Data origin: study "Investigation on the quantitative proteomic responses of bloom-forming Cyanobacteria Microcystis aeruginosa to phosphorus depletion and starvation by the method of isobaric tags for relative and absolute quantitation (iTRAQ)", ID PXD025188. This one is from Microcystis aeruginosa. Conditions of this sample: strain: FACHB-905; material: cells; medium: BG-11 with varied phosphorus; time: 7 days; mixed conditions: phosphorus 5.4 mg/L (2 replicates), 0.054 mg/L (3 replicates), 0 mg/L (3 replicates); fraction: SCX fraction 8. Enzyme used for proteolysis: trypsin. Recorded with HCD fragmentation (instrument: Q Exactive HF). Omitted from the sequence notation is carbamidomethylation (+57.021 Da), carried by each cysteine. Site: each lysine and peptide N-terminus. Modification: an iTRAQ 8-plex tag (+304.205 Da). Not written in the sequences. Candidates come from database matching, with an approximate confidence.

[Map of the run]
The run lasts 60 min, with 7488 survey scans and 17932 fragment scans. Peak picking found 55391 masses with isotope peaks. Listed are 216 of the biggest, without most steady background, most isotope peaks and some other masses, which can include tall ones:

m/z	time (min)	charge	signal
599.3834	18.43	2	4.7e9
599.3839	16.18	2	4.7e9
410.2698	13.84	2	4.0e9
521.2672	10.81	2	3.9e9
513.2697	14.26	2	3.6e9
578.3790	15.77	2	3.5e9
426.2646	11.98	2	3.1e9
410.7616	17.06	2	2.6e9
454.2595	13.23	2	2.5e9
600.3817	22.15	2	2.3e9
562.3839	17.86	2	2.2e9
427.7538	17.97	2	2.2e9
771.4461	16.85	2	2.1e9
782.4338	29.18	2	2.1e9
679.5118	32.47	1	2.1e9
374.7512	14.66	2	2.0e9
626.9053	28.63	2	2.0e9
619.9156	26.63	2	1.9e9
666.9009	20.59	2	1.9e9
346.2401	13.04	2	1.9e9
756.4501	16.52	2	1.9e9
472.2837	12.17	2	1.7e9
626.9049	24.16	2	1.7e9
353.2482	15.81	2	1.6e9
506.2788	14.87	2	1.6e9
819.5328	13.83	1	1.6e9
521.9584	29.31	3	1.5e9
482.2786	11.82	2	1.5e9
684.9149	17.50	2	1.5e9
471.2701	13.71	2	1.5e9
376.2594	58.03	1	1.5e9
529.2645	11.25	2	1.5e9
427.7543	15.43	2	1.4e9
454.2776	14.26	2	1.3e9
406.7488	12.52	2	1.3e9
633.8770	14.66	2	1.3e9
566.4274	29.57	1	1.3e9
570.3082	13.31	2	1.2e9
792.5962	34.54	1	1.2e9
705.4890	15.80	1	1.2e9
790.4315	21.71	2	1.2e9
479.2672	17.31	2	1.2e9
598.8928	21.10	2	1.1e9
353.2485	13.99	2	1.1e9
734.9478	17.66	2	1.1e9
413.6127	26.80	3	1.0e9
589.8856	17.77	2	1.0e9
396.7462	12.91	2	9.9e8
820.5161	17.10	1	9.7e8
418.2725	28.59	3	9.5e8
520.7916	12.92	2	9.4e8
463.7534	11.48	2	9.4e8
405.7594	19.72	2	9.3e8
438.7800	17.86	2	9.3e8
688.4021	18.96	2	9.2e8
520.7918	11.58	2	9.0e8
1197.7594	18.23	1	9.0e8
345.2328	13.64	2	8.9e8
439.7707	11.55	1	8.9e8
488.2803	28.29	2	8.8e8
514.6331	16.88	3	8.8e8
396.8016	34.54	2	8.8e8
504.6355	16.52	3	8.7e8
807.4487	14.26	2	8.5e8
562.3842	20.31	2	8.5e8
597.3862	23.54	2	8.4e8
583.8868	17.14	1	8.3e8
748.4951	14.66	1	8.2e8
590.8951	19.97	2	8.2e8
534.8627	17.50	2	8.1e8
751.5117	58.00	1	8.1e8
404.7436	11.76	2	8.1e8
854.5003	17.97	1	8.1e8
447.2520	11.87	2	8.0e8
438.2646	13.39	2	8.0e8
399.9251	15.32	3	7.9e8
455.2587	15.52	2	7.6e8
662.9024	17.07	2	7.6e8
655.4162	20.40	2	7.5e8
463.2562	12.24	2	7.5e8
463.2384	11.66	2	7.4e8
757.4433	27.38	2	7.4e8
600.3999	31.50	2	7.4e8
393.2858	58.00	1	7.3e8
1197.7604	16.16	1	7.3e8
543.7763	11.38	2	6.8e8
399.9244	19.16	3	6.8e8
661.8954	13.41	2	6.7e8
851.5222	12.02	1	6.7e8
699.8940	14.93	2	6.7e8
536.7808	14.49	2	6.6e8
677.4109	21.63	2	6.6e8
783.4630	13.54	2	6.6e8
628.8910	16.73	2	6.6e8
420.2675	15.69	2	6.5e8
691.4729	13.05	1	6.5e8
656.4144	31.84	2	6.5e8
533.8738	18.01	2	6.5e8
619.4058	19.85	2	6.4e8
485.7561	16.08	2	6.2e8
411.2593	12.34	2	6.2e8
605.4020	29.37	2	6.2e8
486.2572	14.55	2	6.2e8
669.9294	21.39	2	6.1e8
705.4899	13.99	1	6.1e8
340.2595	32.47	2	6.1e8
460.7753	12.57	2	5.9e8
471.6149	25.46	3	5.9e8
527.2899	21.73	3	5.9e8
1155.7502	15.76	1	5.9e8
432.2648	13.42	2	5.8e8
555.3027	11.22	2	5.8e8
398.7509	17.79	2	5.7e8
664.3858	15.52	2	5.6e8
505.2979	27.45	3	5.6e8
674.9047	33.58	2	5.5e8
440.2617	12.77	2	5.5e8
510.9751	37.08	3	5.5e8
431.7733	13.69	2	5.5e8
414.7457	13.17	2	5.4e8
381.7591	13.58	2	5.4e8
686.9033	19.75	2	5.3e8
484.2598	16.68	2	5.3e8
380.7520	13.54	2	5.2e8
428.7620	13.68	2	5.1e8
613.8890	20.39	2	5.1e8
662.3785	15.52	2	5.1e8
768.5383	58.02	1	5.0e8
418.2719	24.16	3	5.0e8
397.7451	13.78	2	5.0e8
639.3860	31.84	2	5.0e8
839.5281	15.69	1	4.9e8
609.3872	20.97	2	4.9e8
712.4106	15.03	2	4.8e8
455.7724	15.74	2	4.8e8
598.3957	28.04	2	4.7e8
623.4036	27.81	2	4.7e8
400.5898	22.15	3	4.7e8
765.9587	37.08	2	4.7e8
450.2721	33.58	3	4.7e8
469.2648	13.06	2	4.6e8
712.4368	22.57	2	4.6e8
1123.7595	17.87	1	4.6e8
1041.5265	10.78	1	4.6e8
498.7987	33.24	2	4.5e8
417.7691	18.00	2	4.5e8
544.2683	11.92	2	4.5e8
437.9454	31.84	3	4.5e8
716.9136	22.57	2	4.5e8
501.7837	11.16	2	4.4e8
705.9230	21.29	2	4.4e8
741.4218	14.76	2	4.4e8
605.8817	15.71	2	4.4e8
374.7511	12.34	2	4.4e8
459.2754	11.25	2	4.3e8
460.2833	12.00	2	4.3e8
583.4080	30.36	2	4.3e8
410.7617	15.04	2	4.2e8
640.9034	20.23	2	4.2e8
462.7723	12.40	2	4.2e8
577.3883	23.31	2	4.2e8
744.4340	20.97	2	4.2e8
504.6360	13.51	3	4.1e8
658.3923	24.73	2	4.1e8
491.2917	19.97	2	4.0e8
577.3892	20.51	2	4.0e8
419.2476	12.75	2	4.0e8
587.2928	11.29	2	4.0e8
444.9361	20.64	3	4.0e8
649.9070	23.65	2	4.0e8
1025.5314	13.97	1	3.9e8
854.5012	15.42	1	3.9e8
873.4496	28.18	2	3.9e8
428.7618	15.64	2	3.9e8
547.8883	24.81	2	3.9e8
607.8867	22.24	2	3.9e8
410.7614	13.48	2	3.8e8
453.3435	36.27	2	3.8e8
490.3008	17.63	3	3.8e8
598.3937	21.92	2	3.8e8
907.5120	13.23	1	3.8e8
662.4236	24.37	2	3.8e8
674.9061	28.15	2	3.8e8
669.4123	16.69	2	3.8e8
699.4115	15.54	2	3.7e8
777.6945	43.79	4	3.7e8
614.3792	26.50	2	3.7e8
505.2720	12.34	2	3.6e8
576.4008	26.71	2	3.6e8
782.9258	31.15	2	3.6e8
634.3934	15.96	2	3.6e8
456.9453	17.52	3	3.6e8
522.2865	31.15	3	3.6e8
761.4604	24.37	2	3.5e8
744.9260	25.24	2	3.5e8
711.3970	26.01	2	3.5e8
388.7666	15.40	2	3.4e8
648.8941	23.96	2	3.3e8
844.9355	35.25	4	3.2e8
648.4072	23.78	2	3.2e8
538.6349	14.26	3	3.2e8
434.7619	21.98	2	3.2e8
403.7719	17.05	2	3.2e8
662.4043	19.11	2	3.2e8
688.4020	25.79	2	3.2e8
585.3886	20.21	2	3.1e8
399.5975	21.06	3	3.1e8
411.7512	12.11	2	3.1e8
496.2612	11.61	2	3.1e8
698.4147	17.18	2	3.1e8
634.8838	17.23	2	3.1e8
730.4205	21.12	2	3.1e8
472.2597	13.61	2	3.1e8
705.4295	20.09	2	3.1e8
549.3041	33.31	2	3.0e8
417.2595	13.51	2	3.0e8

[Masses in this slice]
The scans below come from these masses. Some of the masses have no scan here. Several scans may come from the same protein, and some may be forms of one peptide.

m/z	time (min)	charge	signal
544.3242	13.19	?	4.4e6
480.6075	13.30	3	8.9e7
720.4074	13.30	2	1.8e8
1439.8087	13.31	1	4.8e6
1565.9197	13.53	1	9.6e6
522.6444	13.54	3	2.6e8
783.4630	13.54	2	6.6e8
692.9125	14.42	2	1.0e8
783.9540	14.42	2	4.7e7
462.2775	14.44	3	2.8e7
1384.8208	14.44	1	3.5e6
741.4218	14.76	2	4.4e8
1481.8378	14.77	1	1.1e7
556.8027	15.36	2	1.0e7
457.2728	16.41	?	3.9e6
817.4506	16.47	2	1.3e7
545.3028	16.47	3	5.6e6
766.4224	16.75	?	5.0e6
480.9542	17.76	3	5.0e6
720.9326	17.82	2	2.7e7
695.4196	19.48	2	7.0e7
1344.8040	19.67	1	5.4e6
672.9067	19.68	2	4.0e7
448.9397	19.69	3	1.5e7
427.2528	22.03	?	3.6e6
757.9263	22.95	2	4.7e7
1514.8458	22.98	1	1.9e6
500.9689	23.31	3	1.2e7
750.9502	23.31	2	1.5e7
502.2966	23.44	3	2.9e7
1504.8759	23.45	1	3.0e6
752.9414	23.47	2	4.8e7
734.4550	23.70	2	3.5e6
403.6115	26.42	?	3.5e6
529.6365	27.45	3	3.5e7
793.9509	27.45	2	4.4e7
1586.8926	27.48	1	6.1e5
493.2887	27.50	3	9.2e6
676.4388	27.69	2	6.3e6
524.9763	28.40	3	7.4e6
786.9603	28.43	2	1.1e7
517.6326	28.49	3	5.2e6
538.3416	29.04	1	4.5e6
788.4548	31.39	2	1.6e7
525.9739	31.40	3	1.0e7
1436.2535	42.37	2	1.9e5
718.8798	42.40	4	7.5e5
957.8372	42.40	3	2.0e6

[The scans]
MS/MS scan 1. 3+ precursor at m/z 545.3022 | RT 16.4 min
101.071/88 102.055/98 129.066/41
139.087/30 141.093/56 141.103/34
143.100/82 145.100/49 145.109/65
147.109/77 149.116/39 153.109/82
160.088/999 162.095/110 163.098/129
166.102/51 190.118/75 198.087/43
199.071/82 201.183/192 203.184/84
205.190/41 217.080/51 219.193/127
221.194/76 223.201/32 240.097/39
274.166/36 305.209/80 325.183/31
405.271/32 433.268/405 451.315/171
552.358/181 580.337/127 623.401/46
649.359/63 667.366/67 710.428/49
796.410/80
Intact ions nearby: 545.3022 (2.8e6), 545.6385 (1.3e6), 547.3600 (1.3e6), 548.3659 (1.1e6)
Sequence: QFSEQSATK (99%)
Source protein: Long-chain-fatty-acid CoA ligase (MAE_58850, B0JIZ9)
What each peak is: immonium Q at 101.071; immonium E at 102.055; whole tag at 305.209; a1 at 405.271; b1 at 433.268; y1 at 451.315; y2 at 552.358; b2 at 580.337; y3 at 623.401; b3-18 at 649.359; b3 at 667.366; y4 at 710.428; b4 at 796.410

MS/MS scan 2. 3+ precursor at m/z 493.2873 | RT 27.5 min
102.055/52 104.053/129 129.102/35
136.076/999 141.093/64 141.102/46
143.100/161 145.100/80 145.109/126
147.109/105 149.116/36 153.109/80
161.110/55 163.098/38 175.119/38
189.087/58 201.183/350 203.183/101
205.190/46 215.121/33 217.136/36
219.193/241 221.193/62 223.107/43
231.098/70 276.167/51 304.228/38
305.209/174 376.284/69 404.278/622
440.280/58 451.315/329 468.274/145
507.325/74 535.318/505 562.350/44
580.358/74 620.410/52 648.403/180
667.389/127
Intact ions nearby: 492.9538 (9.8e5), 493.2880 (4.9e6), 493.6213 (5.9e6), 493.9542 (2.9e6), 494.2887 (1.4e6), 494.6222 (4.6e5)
Sequence: VMLYSEK (99%)
Source protein: Large ribosomal subunit protein uL24 (rplX, B0JHZ2)
What each peak is: immonium E at 102.055; immonium M at 104.053; immonium Y at 136.076; whole tag at 305.209; a1 at 376.284; b1 at 404.278; y1 at 451.315; a2 at 507.325; b2 at 535.318; y2-18 at 562.350; y2 at 580.358; a3 at 620.410; b3 at 648.403; y3 at 667.389

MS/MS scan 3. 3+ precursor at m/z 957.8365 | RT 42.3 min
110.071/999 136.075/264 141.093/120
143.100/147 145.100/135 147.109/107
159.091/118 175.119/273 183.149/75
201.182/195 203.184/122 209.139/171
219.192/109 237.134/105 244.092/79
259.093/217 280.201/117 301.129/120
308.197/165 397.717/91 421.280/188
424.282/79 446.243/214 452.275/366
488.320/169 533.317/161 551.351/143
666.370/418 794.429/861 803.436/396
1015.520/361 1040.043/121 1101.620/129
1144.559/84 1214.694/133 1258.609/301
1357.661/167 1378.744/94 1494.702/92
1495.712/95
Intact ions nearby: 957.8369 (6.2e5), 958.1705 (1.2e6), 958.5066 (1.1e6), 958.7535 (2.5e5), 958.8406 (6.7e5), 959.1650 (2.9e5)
Sequence: FVDQPPILYHVNEPDWETLVR (99%)
Source protein: DUF2252 domain-containing protein (MAE_02200, B0JM25)
What each peak is: immonium H at 110.071; immonium Y at 136.075; immonium W at 159.091; y1 at 175.119; HV-28 internal at 209.139; HV internal at 237.134; DQ internal at 244.092; YH internal at 301.129; PPI internal at 308.197; PPIL internal at 421.280; a1 at 424.282; b1 at 452.275; y4 at 488.320; b2 at 551.351; b3 at 666.370; b4 at 794.429; y6 at 803.436; y8 at 1015.520; b7 at 1101.620; y9 at 1144.559; b8 at 1214.694; y10 at 1258.609; y11 at 1357.661

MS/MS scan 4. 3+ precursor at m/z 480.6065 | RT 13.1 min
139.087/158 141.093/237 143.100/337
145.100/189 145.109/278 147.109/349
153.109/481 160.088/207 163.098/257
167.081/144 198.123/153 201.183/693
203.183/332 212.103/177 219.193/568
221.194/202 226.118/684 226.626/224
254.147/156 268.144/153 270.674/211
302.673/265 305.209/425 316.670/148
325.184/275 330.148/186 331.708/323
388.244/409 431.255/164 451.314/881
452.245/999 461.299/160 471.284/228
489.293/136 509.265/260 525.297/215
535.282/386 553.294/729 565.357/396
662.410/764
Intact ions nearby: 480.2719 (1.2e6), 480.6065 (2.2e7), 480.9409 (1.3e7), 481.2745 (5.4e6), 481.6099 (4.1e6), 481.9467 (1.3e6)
Sequence: M(+15.99)TPQPNK (98%)
Source protein: Peroxiredoxin (MAE_36510, B0JNP3)
What each peak is: whole tag at 305.209; y3^2+ at 331.708; y1 at 451.314; b1 at 452.245; b2-64 at 489.293; a2 at 525.297; b2-18 at 535.282; b2 at 553.294; y2 at 565.357; y3 at 662.410

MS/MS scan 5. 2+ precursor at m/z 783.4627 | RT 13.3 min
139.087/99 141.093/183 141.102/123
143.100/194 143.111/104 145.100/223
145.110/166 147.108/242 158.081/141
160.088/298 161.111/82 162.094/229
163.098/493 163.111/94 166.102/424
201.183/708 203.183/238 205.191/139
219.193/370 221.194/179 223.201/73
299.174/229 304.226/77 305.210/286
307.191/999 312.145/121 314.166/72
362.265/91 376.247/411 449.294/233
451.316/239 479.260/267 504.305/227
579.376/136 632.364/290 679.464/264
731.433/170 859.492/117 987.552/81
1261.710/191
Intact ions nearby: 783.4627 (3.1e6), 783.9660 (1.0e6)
Sequence: AQQVQQGAK (99%)
Source protein: Nucleoid-associated protein MAE_23910 (MAE_23910, B0JH61)
What each peak is: whole tag at 305.210; b1 at 376.247; y1 at 451.316; b2 at 504.305; y3 at 579.376; b3 at 632.364; b4 at 731.433; b5 at 859.492; b6 at 987.552

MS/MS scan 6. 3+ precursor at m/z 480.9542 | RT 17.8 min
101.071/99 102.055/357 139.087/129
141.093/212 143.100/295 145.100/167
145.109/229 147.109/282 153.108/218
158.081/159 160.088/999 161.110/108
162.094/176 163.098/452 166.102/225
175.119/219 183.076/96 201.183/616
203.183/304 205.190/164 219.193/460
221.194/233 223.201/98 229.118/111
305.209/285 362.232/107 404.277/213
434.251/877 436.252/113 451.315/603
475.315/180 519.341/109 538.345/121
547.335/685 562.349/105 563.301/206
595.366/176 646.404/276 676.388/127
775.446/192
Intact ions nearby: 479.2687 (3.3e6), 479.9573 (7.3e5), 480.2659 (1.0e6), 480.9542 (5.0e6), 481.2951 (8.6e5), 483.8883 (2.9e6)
Sequence: EIVEAGSK (99%)
Source protein: D-3-phosphoglycerate dehydrogenase (serA, B0JX04)
What each peak is: immonium E at 102.055; whole tag at 305.209; b1 at 434.251; y1 at 451.315; a2 at 519.341; y2 at 538.345; b2 at 547.335; y3 at 595.366; b3 at 646.404; b4 at 775.446

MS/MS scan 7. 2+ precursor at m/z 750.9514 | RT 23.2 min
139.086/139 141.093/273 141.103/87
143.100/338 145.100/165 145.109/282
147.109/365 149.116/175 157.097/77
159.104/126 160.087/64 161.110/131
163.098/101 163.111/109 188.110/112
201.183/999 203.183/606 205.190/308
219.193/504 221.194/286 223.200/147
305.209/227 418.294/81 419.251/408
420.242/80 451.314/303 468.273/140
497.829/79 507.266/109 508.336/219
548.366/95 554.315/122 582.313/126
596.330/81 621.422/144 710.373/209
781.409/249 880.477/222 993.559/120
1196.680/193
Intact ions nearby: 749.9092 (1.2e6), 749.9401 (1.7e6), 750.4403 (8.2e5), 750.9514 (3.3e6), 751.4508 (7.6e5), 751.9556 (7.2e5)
Sequence: NYQAVIGK (95%)
Source protein: Putative restriction endonuclease domain-containing protein (MAE_41040, B0JR57)
What each peak is: whole tag at 305.209; b1 at 419.251; y1 at 451.314; y2 at 508.336; a2 at 554.315; b2 at 582.313; y3 at 621.422; b3 at 710.373; b4 at 781.409; b5 at 880.477; b6 at 993.559

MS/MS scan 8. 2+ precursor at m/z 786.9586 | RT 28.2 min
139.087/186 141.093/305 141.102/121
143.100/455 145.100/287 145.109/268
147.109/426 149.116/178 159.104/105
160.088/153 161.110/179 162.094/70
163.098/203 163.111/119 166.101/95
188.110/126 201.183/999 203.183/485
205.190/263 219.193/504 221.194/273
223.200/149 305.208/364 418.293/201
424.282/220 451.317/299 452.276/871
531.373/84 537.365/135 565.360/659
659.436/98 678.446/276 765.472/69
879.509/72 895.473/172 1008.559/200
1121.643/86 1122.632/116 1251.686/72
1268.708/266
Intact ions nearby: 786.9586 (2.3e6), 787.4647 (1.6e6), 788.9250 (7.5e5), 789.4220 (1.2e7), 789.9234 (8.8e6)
Sequence: FLLSNENK (95%)
Source protein: Cytochrome P450 (MAE_48830, B0JVW2)
What each peak is: whole tag at 305.208; a1 at 424.282; y1 at 451.317; b1 at 452.276; a2 at 537.365; b2 at 565.360; b3 at 678.446; b4 at 765.472; b5 at 879.509; y5 at 895.473; b6 at 1008.559; y7 at 1121.643

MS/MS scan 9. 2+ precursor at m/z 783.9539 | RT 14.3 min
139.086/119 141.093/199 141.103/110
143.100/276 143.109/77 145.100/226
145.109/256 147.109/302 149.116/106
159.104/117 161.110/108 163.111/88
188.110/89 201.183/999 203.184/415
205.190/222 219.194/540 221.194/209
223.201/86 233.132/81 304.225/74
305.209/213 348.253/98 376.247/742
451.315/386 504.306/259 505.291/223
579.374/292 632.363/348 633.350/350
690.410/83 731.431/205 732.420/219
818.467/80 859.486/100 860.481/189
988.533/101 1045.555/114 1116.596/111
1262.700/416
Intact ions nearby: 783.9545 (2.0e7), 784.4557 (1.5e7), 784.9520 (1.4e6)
Sequence: AQQVQ(+0.98)QGAK (40%) or AQQVQQ(+0.98)GAK (30%) or AQ(+0.98)QVQQGAK (15%) or AQQ(+0.98)VQQGAK (10%)
Source protein: Nucleoid-associated protein MAE_23910 (MAE_23910, B0JH61)
What each peak is (top candidate): whole tag at 305.209; a1 at 348.253; b1 at 376.247; y1 at 451.315; b2 at 504.306; y3 at 579.374; b3 at 632.363; y4-17 at 690.410; b4 at 731.431; b5 at 860.481; b6 at 988.533; b7 at 1045.555; b8 at 1116.596

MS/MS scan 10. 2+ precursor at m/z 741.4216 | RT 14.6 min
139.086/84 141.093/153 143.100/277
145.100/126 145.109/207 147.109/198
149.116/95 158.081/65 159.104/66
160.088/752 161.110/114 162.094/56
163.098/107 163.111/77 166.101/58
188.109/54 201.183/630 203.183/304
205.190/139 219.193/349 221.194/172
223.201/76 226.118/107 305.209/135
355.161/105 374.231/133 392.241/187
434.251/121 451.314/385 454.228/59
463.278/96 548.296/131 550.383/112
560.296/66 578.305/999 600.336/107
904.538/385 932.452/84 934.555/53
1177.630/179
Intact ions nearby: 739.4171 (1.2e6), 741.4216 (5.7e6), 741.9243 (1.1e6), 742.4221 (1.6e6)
Sequence: SADPQEVK (95%)
Source protein: Flavoprotein (MAE_01310, B0JRA8)
What each peak is: whole tag at 305.209; b1 at 392.241; y1 at 451.314; PQEV internal at 454.228; b2 at 463.278; y2 at 550.383; b3-18 at 560.296; b3 at 578.305; y5 at 904.538; b6 at 932.452

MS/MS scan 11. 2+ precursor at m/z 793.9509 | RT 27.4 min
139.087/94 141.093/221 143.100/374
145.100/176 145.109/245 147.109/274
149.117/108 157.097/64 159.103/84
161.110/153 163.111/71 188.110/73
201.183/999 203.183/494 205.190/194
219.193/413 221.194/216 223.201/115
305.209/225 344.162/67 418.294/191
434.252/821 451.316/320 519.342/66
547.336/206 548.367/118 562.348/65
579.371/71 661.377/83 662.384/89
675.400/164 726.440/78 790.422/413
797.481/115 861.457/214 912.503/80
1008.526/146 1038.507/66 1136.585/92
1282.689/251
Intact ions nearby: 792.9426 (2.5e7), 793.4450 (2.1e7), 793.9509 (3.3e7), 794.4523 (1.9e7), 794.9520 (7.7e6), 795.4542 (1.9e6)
Sequence: ELQDAFQK (99%)
Source protein: Nucleoid-associated protein MAE_23910 (MAE_23910, B0JH61)
What each peak is: whole tag at 305.209; b1 at 434.252; y1 at 451.316; a2 at 519.342; b2 at 547.336; y2-17 at 562.348; y2 at 579.371; b3 at 675.400; y3 at 726.440; b4 at 790.422; y4 at 797.481; b5 at 861.457; y5 at 912.503; b6 at 1008.526; b7 at 1136.585

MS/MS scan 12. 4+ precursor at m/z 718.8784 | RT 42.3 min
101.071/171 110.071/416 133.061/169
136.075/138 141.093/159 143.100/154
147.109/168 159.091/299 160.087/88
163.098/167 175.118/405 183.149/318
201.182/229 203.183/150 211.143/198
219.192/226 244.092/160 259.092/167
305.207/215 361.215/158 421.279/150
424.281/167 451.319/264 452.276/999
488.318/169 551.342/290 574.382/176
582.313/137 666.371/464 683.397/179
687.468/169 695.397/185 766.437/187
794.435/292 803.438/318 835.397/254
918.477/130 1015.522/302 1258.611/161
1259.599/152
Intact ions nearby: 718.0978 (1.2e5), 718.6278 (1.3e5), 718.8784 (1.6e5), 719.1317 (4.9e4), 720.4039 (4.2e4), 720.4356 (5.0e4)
Sequence: FVDQPPILYHVNEPDWETLVR selected as M+1 (95%)
Source protein: DUF2252 domain-containing protein (MAE_02200, B0JM25)
What each peak is: immonium Q at 101.071; immonium H at 110.071; immonium Y at 136.075; immonium W at 159.091; y1 at 175.118; PI-28 internal at 183.149; PI internal at 211.143; DQ internal at 244.092; PPIL internal at 421.279; a1 at 424.281; b1 at 452.276; y4 at 488.318; b2 at 551.342; b3 at 666.371; a4 at 766.437; b4 at 794.435; y6 at 803.438; y7 at 918.477; y8 at 1015.522; y10 at 1258.611

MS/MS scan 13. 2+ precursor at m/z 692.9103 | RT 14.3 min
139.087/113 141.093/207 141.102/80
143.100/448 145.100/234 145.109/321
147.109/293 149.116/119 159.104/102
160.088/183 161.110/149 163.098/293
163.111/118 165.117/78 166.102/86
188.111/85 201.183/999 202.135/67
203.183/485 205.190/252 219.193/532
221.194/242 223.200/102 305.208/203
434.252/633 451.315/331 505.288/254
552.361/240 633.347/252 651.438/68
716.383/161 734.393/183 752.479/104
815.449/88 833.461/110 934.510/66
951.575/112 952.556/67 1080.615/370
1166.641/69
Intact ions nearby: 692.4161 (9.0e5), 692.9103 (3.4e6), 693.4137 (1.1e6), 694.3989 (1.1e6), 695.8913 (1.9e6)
Sequence: EAQTVTK (95%)
Source protein: Phosphoenolpyruvate carboxylase (ppc, B0JPY0)
What each peak is: whole tag at 305.208; b1 at 434.252; y1 at 451.315; b2 at 505.288; y2 at 552.361; b3 at 633.347; b4-18 at 716.383; b4 at 734.393; y4 at 752.479; b5-18 at 815.449; b5 at 833.461; b6 at 934.510; y6 at 951.575

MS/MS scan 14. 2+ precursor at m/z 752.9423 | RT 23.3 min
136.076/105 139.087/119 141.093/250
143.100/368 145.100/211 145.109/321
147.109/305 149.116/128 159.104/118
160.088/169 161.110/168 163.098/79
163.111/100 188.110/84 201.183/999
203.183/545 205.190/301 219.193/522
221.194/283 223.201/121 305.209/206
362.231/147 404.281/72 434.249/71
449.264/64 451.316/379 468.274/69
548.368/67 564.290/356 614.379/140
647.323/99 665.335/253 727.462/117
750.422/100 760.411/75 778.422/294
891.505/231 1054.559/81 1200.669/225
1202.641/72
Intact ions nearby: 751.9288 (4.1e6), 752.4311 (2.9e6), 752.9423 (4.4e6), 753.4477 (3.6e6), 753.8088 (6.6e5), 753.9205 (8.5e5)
Sequence: GSDTILYK (99%)
Source protein: 4-alpha-glucanotransferase (MAE_54130, B0JGG9)
What each peak is: immonium Y at 136.076; whole tag at 305.209; b1 at 362.231; b2 at 449.264; y1 at 451.316; b3 at 564.290; y2 at 614.379; b4-18 at 647.323; b4 at 665.335; y3 at 727.462; a5 at 750.422; b5-18 at 760.411; b5 at 778.422; b6 at 891.505; b7 at 1054.559

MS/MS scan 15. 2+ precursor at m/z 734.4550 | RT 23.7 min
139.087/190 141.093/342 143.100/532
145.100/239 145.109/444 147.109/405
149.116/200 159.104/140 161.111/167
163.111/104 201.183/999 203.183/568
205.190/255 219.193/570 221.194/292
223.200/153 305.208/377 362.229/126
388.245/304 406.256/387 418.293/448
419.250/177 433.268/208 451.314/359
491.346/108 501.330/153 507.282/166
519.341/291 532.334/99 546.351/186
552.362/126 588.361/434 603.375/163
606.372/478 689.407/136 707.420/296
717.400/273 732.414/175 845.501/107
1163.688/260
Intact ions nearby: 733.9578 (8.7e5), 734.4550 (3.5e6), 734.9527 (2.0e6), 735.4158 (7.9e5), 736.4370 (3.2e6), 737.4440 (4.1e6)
Sequence: LQGELATK (95%)
Source protein: D-3-phosphoglycerate dehydrogenase (serA, B0JX04)
What each peak is: whole tag at 305.208; b1 at 418.293; y5^2+ at 433.268; y1 at 451.314; b2 at 546.351; y2 at 552.362; b3 at 603.375; y3-17 at 606.372; b4 at 732.414; b5 at 845.501

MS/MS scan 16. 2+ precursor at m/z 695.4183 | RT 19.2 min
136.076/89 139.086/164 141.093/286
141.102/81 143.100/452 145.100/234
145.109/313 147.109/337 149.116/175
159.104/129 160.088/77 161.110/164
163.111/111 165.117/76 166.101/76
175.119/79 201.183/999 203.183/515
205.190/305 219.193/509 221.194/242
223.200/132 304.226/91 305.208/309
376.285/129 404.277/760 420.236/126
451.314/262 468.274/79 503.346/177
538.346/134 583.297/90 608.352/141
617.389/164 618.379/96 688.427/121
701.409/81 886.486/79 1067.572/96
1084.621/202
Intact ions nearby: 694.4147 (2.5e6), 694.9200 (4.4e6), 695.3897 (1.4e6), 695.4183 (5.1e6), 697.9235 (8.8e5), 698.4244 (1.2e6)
Sequence: VVNAYSK selected as M+1 (99%)
Source protein: Band 7 domain-containing protein (MAE_36860, B0JNS8)
What each peak is: immonium Y at 136.076; whole tag at 305.208; a1 at 376.285; b1 at 404.277; y1 at 451.314; b2 at 503.346; y2 at 538.346; b3 at 617.389; b4 at 688.427; y3 at 701.409; y5 at 886.486

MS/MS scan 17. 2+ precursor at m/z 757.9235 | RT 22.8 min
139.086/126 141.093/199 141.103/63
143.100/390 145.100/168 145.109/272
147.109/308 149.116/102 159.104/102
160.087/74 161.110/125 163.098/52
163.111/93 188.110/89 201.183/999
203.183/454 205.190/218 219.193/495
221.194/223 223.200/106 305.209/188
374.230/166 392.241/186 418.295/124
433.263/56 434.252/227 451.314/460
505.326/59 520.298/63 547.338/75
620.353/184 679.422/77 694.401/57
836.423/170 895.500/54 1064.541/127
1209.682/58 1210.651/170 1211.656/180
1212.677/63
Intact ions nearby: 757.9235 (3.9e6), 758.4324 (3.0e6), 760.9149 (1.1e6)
Sequence: SLDTDLDK (98%)
Source protein: Flavoprotein (MAE_01310, B0JRA8)
What each peak is: whole tag at 305.209; b1 at 392.241; y1 at 451.314; b2 at 505.326; b3 at 620.353; y3 at 679.422; b5 at 836.423; y5 at 895.500; b7 at 1064.541

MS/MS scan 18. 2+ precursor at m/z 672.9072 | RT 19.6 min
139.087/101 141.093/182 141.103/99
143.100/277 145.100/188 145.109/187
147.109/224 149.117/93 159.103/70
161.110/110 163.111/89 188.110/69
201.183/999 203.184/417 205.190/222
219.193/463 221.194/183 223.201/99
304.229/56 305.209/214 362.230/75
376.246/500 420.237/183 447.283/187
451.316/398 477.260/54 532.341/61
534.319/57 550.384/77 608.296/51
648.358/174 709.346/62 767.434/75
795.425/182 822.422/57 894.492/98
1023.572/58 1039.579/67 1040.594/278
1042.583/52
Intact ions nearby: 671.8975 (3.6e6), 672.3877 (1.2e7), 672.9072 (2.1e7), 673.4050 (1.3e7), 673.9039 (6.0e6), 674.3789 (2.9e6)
Sequence: AASNFVK (90%)
Source protein: 4-alpha-glucanotransferase (MAE_54130, B0JGG9)
What each peak is: whole tag at 305.209; b1 at 376.246; b2 at 447.283; y1 at 451.316; b3 at 534.319; y2 at 550.384; b4 at 648.358; a5 at 767.434; b5 at 795.425; b6 at 894.492

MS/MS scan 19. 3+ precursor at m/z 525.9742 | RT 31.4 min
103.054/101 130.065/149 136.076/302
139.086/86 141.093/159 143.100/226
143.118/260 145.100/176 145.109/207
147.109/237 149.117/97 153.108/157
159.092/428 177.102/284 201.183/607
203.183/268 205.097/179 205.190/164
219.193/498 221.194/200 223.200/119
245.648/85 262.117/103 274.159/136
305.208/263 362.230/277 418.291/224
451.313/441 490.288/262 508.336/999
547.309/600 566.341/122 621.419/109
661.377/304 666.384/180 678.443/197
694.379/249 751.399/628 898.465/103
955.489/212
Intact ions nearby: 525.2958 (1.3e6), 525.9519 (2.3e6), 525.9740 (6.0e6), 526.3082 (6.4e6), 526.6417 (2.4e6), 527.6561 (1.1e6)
Sequence: GQGFGFGLGK (99%)
Source protein: Nucleoid-associated protein MAE_23910 (MAE_23910, B0JH61)
What each peak is: GFG internal at 262.117; whole tag at 305.208; b1 at 362.230; y1 at 451.313; b2 at 490.288; y2 at 508.336; b3 at 547.309; y3 at 621.419; a4 at 666.384; y4 at 678.443; b4 at 694.379; b5 at 751.399; b6 at 898.465; b7 at 955.489

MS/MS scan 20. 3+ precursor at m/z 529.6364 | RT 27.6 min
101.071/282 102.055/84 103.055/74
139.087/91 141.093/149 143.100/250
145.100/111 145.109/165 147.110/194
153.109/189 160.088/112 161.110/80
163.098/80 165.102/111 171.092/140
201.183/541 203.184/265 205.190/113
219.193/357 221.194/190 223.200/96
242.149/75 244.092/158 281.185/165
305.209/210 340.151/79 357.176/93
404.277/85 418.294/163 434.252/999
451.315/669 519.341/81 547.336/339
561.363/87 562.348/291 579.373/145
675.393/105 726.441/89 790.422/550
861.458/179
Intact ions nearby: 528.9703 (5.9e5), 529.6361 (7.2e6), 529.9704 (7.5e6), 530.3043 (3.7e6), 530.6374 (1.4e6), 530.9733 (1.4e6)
Same neutral mass as scan 11, in a different charge state and at about the same time. The peaks in common include that scan's b1, b2, b3, b4, b5, y1, y2 and y3.
Sequence: ELQDAFQK (99%)
Source protein: Nucleoid-associated protein MAE_23910 (MAE_23910, B0JH61)
What each peak is: immonium Q at 101.071; immonium E at 102.055; LQ internal at 242.149; QD internal at 244.092; whole tag at 305.209; LQD internal at 357.176; b1 at 434.252; y1 at 451.315; a2 at 519.341; b2 at 547.336; y2-18 at 561.363; y2-17 at 562.348; y2 at 579.373; b3 at 675.393; y3 at 726.441; b4 at 790.422; b5 at 861.458

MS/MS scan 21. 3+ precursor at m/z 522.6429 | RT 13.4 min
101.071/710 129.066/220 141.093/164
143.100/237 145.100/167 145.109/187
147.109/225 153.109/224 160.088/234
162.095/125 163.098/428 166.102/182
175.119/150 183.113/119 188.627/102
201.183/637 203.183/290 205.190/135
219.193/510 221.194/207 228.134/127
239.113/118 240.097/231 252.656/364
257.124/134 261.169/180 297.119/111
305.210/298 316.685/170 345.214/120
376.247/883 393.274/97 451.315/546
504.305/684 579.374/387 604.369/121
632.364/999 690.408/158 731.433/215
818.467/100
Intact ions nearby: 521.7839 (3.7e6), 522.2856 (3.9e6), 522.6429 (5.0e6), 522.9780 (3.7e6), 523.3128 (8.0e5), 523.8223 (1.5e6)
Same neutral mass as scan 5, at another charge and at about the same time. Shared peaks include scan 5's b1, b2, b3, b4, y1 and y3.
Sequence: AQQVQQGAK (99%)
Source protein: Nucleoid-associated protein MAE_23910 (MAE_23910, B0JH61)
What each peak is: immonium Q at 101.071; QGA internal at 257.124; whole tag at 305.210; b1 at 376.247; y1 at 451.315; b2 at 504.305; y3 at 579.374; a3 at 604.369; b3 at 632.364; y4-17 at 690.408; b4 at 731.433; y5-17 at 818.467

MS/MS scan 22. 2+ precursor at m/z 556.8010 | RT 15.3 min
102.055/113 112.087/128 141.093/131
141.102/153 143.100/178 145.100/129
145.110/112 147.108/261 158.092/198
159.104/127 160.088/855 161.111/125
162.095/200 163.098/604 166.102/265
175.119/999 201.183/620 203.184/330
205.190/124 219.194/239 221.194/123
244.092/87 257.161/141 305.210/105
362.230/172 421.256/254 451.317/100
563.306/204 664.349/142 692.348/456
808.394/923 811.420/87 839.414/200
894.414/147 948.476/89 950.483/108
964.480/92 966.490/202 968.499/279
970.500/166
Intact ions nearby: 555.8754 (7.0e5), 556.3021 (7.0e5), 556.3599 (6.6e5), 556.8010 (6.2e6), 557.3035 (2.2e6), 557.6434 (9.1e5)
Sequence: GSNEFVR (98%)
Source protein: Gamma-glutamyl phosphate reductase (proA, B0JWW5)
What each peak is: immonium E at 102.055; immonium R-17 at 112.087; y1-17 at 158.092; y1 at 175.119; y2-17 at 257.161; whole tag at 305.210; b1 at 362.230; y3 at 421.256; b3 at 563.306; y5 at 664.349; b4 at 692.348; a5 at 811.420; b5 at 839.414

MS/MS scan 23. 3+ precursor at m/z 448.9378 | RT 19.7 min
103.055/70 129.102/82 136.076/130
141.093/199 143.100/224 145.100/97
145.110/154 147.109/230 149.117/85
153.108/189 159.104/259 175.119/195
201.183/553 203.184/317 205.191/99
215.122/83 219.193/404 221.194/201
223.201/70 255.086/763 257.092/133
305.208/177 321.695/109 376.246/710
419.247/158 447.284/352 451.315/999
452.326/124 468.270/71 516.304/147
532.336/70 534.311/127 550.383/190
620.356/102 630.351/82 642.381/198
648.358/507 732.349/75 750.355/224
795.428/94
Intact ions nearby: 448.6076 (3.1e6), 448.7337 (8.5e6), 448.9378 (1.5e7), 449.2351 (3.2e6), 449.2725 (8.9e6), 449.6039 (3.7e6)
The same neutral mass as scan 18, in a different charge state and at about the same time. The peaks in common include scan 18's b1, b2, b3, b4, b5, y1 and y2.
Sequence: AASNFVK (95%)
Source protein: 4-alpha-glucanotransferase (MAE_54130, B0JGG9)
What each peak is: whole tag at 305.208; b1 at 376.246; b2 at 447.284; y1 at 451.315; b3-18 at 516.304; b3 at 534.311; y2 at 550.383; b4-18 at 630.351; b4 at 648.358; b5 at 795.428

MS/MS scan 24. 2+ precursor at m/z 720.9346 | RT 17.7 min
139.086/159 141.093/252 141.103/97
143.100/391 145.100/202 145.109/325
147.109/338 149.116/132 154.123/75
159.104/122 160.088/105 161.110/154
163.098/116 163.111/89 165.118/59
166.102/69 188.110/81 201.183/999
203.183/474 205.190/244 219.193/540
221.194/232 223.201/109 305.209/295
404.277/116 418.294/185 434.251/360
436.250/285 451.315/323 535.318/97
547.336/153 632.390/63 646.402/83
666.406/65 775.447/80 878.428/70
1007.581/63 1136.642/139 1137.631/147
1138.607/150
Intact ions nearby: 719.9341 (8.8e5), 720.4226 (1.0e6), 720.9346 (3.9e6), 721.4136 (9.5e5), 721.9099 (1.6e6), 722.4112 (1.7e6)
The same neutral mass as scan 6, at another charge and at about the same time. Recurring here: scan 6's b1, b2, b3, b4 and y1.
Sequence: EIVEAGSK (90%)
Source protein: D-3-phosphoglycerate dehydrogenase (serA, B0JX04)
What each peak is: whole tag at 305.209; b1 at 434.251; y1 at 451.315; b2 at 547.336; b3 at 646.402; y4 at 666.406; b4 at 775.447

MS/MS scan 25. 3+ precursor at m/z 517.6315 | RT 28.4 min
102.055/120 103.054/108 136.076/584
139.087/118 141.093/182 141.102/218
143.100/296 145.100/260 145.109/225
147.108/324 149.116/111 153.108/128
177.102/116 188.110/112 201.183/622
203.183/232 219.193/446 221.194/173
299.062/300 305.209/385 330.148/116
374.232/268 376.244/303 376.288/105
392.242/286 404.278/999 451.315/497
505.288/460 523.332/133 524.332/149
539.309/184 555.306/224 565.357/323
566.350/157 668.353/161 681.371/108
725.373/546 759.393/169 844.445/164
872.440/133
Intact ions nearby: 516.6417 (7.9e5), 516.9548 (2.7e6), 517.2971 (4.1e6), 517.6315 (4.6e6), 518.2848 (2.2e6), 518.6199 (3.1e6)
Sequence: AEYGFLNK selected as M+1 (98%)
Source protein: Alanine dehydrogenase (MAE_61020, B0JK70)
What each peak is: immonium E at 102.055; immonium Y at 136.076; whole tag at 305.209; b1 at 376.244; y1 at 451.315; b2 at 505.288; y2 at 565.357; b3 at 668.353; b4 at 725.373; a5 at 844.445; b5 at 872.440

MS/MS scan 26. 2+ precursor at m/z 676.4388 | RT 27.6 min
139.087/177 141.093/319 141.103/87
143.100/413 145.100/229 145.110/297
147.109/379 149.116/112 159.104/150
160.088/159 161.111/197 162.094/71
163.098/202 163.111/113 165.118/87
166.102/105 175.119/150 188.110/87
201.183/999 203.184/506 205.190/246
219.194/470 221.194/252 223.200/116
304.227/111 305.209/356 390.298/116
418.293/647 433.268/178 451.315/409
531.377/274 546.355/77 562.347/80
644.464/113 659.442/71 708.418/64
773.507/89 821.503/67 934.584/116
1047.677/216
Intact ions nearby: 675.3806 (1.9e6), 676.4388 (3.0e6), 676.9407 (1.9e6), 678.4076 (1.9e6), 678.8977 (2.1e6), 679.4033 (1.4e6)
Sequence: LIAGLEK (25%) or ILAGIEK (25%)
Source protein: Non-ribosomal peptide synthetase/polyketide synthase hybrid enzyme (MAE_56590, B0JHR9), if the peptide is right
What each peak is (top candidate): whole tag at 305.209; a1 at 390.298; b1 at 418.293; y1 at 451.315; b2 at 531.377; y2-18 at 562.347; b4 at 659.442; y5 at 821.503; y6 at 934.584

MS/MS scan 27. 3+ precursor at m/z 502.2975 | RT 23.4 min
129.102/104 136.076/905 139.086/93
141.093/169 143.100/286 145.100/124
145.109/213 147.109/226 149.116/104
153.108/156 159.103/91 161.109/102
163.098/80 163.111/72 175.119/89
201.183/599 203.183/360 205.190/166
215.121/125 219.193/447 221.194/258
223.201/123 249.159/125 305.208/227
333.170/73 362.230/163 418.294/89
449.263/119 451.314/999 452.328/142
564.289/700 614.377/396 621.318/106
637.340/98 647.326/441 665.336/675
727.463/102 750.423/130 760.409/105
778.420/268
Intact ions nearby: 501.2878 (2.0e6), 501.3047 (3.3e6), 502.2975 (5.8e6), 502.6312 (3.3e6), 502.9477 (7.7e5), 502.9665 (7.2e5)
The same neutral mass as scan 14, in a different charge state and at about the same time. The peaks in common include scan 14's b1, b2, b3, b4, b5, y1, y2 and y3.
Sequence: GSDTILYK (99%)
Source protein: 4-alpha-glucanotransferase (MAE_54130, B0JGG9)
What each peak is: immonium Y at 136.076; whole tag at 305.208; b1 at 362.230; b2 at 449.263; y1 at 451.314; b3 at 564.289; y2 at 614.377; a4 at 637.340; b4-18 at 647.326; b4 at 665.336; y3 at 727.463; a5 at 750.423; b5-18 at 760.409; b5 at 778.420

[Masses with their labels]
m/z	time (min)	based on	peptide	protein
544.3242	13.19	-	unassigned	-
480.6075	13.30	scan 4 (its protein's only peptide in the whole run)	M(+15.99)TPQPNK	Peroxiredoxin (B0JNP3) (rests on one peptide)
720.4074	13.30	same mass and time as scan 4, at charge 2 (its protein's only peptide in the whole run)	M(+15.99)TPQPNK	Peroxiredoxin (B0JNP3) (rests on one peptide)
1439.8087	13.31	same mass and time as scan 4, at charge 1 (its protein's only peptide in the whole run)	M(+15.99)TPQPNK	Peroxiredoxin (B0JNP3) (rests on one peptide)
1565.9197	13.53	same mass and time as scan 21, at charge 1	AQQVQQGAK	MAE_23910
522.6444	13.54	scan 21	AQQVQQGAK	MAE_23910
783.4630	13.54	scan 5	AQQVQQGAK	MAE_23910
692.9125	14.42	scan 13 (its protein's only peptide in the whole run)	EAQTVTK	ppc (rests on one peptide)
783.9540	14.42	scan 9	AQQVQ(+0.98)QGAK (site uncertain)	MAE_23910
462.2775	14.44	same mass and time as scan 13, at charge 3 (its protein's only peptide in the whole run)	EAQTVTK	ppc (rests on one peptide)
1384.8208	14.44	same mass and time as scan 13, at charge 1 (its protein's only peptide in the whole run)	EAQTVTK	ppc (rests on one peptide)
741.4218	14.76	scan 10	SADPQEVK	Flavoprotein (B0JRA8)
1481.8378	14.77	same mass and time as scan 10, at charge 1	SADPQEVK	Flavoprotein (B0JRA8)
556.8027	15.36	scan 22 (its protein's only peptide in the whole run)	GSNEFVR	proA (rests on one peptide)
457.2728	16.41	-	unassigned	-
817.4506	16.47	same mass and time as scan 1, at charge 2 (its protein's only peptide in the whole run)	QFSEQSATK	Long-chain-fatty-acid CoA ligase (B0JIZ9) (rests on one peptide)
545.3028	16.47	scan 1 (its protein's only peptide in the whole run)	QFSEQSATK	Long-chain-fatty-acid CoA ligase (B0JIZ9) (rests on one peptide)
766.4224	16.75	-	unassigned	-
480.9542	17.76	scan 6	EIVEAGSK	serA
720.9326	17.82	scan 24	EIVEAGSK	serA
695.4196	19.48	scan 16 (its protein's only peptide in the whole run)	VVNAYSK selected as M+1	Band 7 domain-containing protein (B0JNS8) (rests on one peptide)
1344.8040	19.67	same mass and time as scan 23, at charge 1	AASNFVK	4-alpha-glucanotransferase (B0JGG9)
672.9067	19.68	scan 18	AASNFVK	4-alpha-glucanotransferase (B0JGG9)
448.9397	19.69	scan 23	AASNFVK	4-alpha-glucanotransferase (B0JGG9)
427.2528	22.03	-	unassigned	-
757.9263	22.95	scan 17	SLDTDLDK	Flavoprotein (B0JRA8)
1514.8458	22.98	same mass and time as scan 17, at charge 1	SLDTDLDK	Flavoprotein (B0JRA8)
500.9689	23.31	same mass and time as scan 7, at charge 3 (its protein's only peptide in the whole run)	NYQAVIGK	Putative restriction endonuclease domain-containing protein (B0JR57) (rests on one peptide)
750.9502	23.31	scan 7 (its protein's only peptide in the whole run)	NYQAVIGK	Putative restriction endonuclease domain-containing protein (B0JR57) (rests on one peptide)
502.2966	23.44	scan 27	GSDTILYK	4-alpha-glucanotransferase (B0JGG9)
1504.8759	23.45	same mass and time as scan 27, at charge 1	GSDTILYK	4-alpha-glucanotransferase (B0JGG9)
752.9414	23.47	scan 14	GSDTILYK	4-alpha-glucanotransferase (B0JGG9)
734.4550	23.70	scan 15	LQGELATK	serA
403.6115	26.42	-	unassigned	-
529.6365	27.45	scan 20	ELQDAFQK	MAE_23910
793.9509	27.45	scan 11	ELQDAFQK	MAE_23910
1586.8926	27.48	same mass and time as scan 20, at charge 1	ELQDAFQK	MAE_23910
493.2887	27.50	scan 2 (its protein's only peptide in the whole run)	VMLYSEK	rplX (rests on one peptide)
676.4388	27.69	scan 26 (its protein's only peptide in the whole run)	LIAGLEK (only a guess)	Non-ribosomal peptide synthetase/polyketide synthase hybrid enzyme (B0JHR9), if the peptide is right (rests on one peptide)
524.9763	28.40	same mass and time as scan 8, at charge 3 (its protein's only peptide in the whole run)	FLLSNENK	Cytochrome P450 (B0JVW2) (rests on one peptide)
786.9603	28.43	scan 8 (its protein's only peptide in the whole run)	FLLSNENK	Cytochrome P450 (B0JVW2) (rests on one peptide)
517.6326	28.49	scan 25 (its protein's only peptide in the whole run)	AEYGFLNK selected as M+1	Alanine dehydrogenase (B0JK70) (rests on one peptide)
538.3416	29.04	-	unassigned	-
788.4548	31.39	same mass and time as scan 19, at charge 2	GQGFGFGLGK	MAE_23910
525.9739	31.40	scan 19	GQGFGFGLGK	MAE_23910
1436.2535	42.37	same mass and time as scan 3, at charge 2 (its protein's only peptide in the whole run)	FVDQPPILYHVNEPDWETLVR	DUF2252 domain-containing protein (B0JM25) (rests on one peptide)
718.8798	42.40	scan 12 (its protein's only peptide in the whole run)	FVDQPPILYHVNEPDWETLVR selected as M+1	DUF2252 domain-containing protein (B0JM25) (rests on one peptide)
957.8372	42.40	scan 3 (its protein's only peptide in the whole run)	FVDQPPILYHVNEPDWETLVR	DUF2252 domain-containing protein (B0JM25) (rests on one peptide)

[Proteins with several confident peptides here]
- Scans 5, 9, 11, 19, 20 and 21: 3 peptides of Nucleoid-associated protein MAE_23910 (MAE_23910, B0JH61). These scans cover residues 4-13 and 16-32 of its 114 residues.
- Scans 6, 15 and 24: 2 peptides of D-3-phosphoglycerate dehydrogenase (serA, B0JX04). These scans cover residues 56-63 and 352-359 of its 525 residues.
- Scans 10 and 17: 2 peptides of Flavoprotein (MAE_01310, B0JRA8). These scans cover residues 300-307 and 416-423 of its 574 residues.
- Scans 14, 18, 23 and 27: 2 peptides of 4-alpha-glucanotransferase (MAE_54130, B0JGG9). These scans cover residues 115-129 of its 500 residues.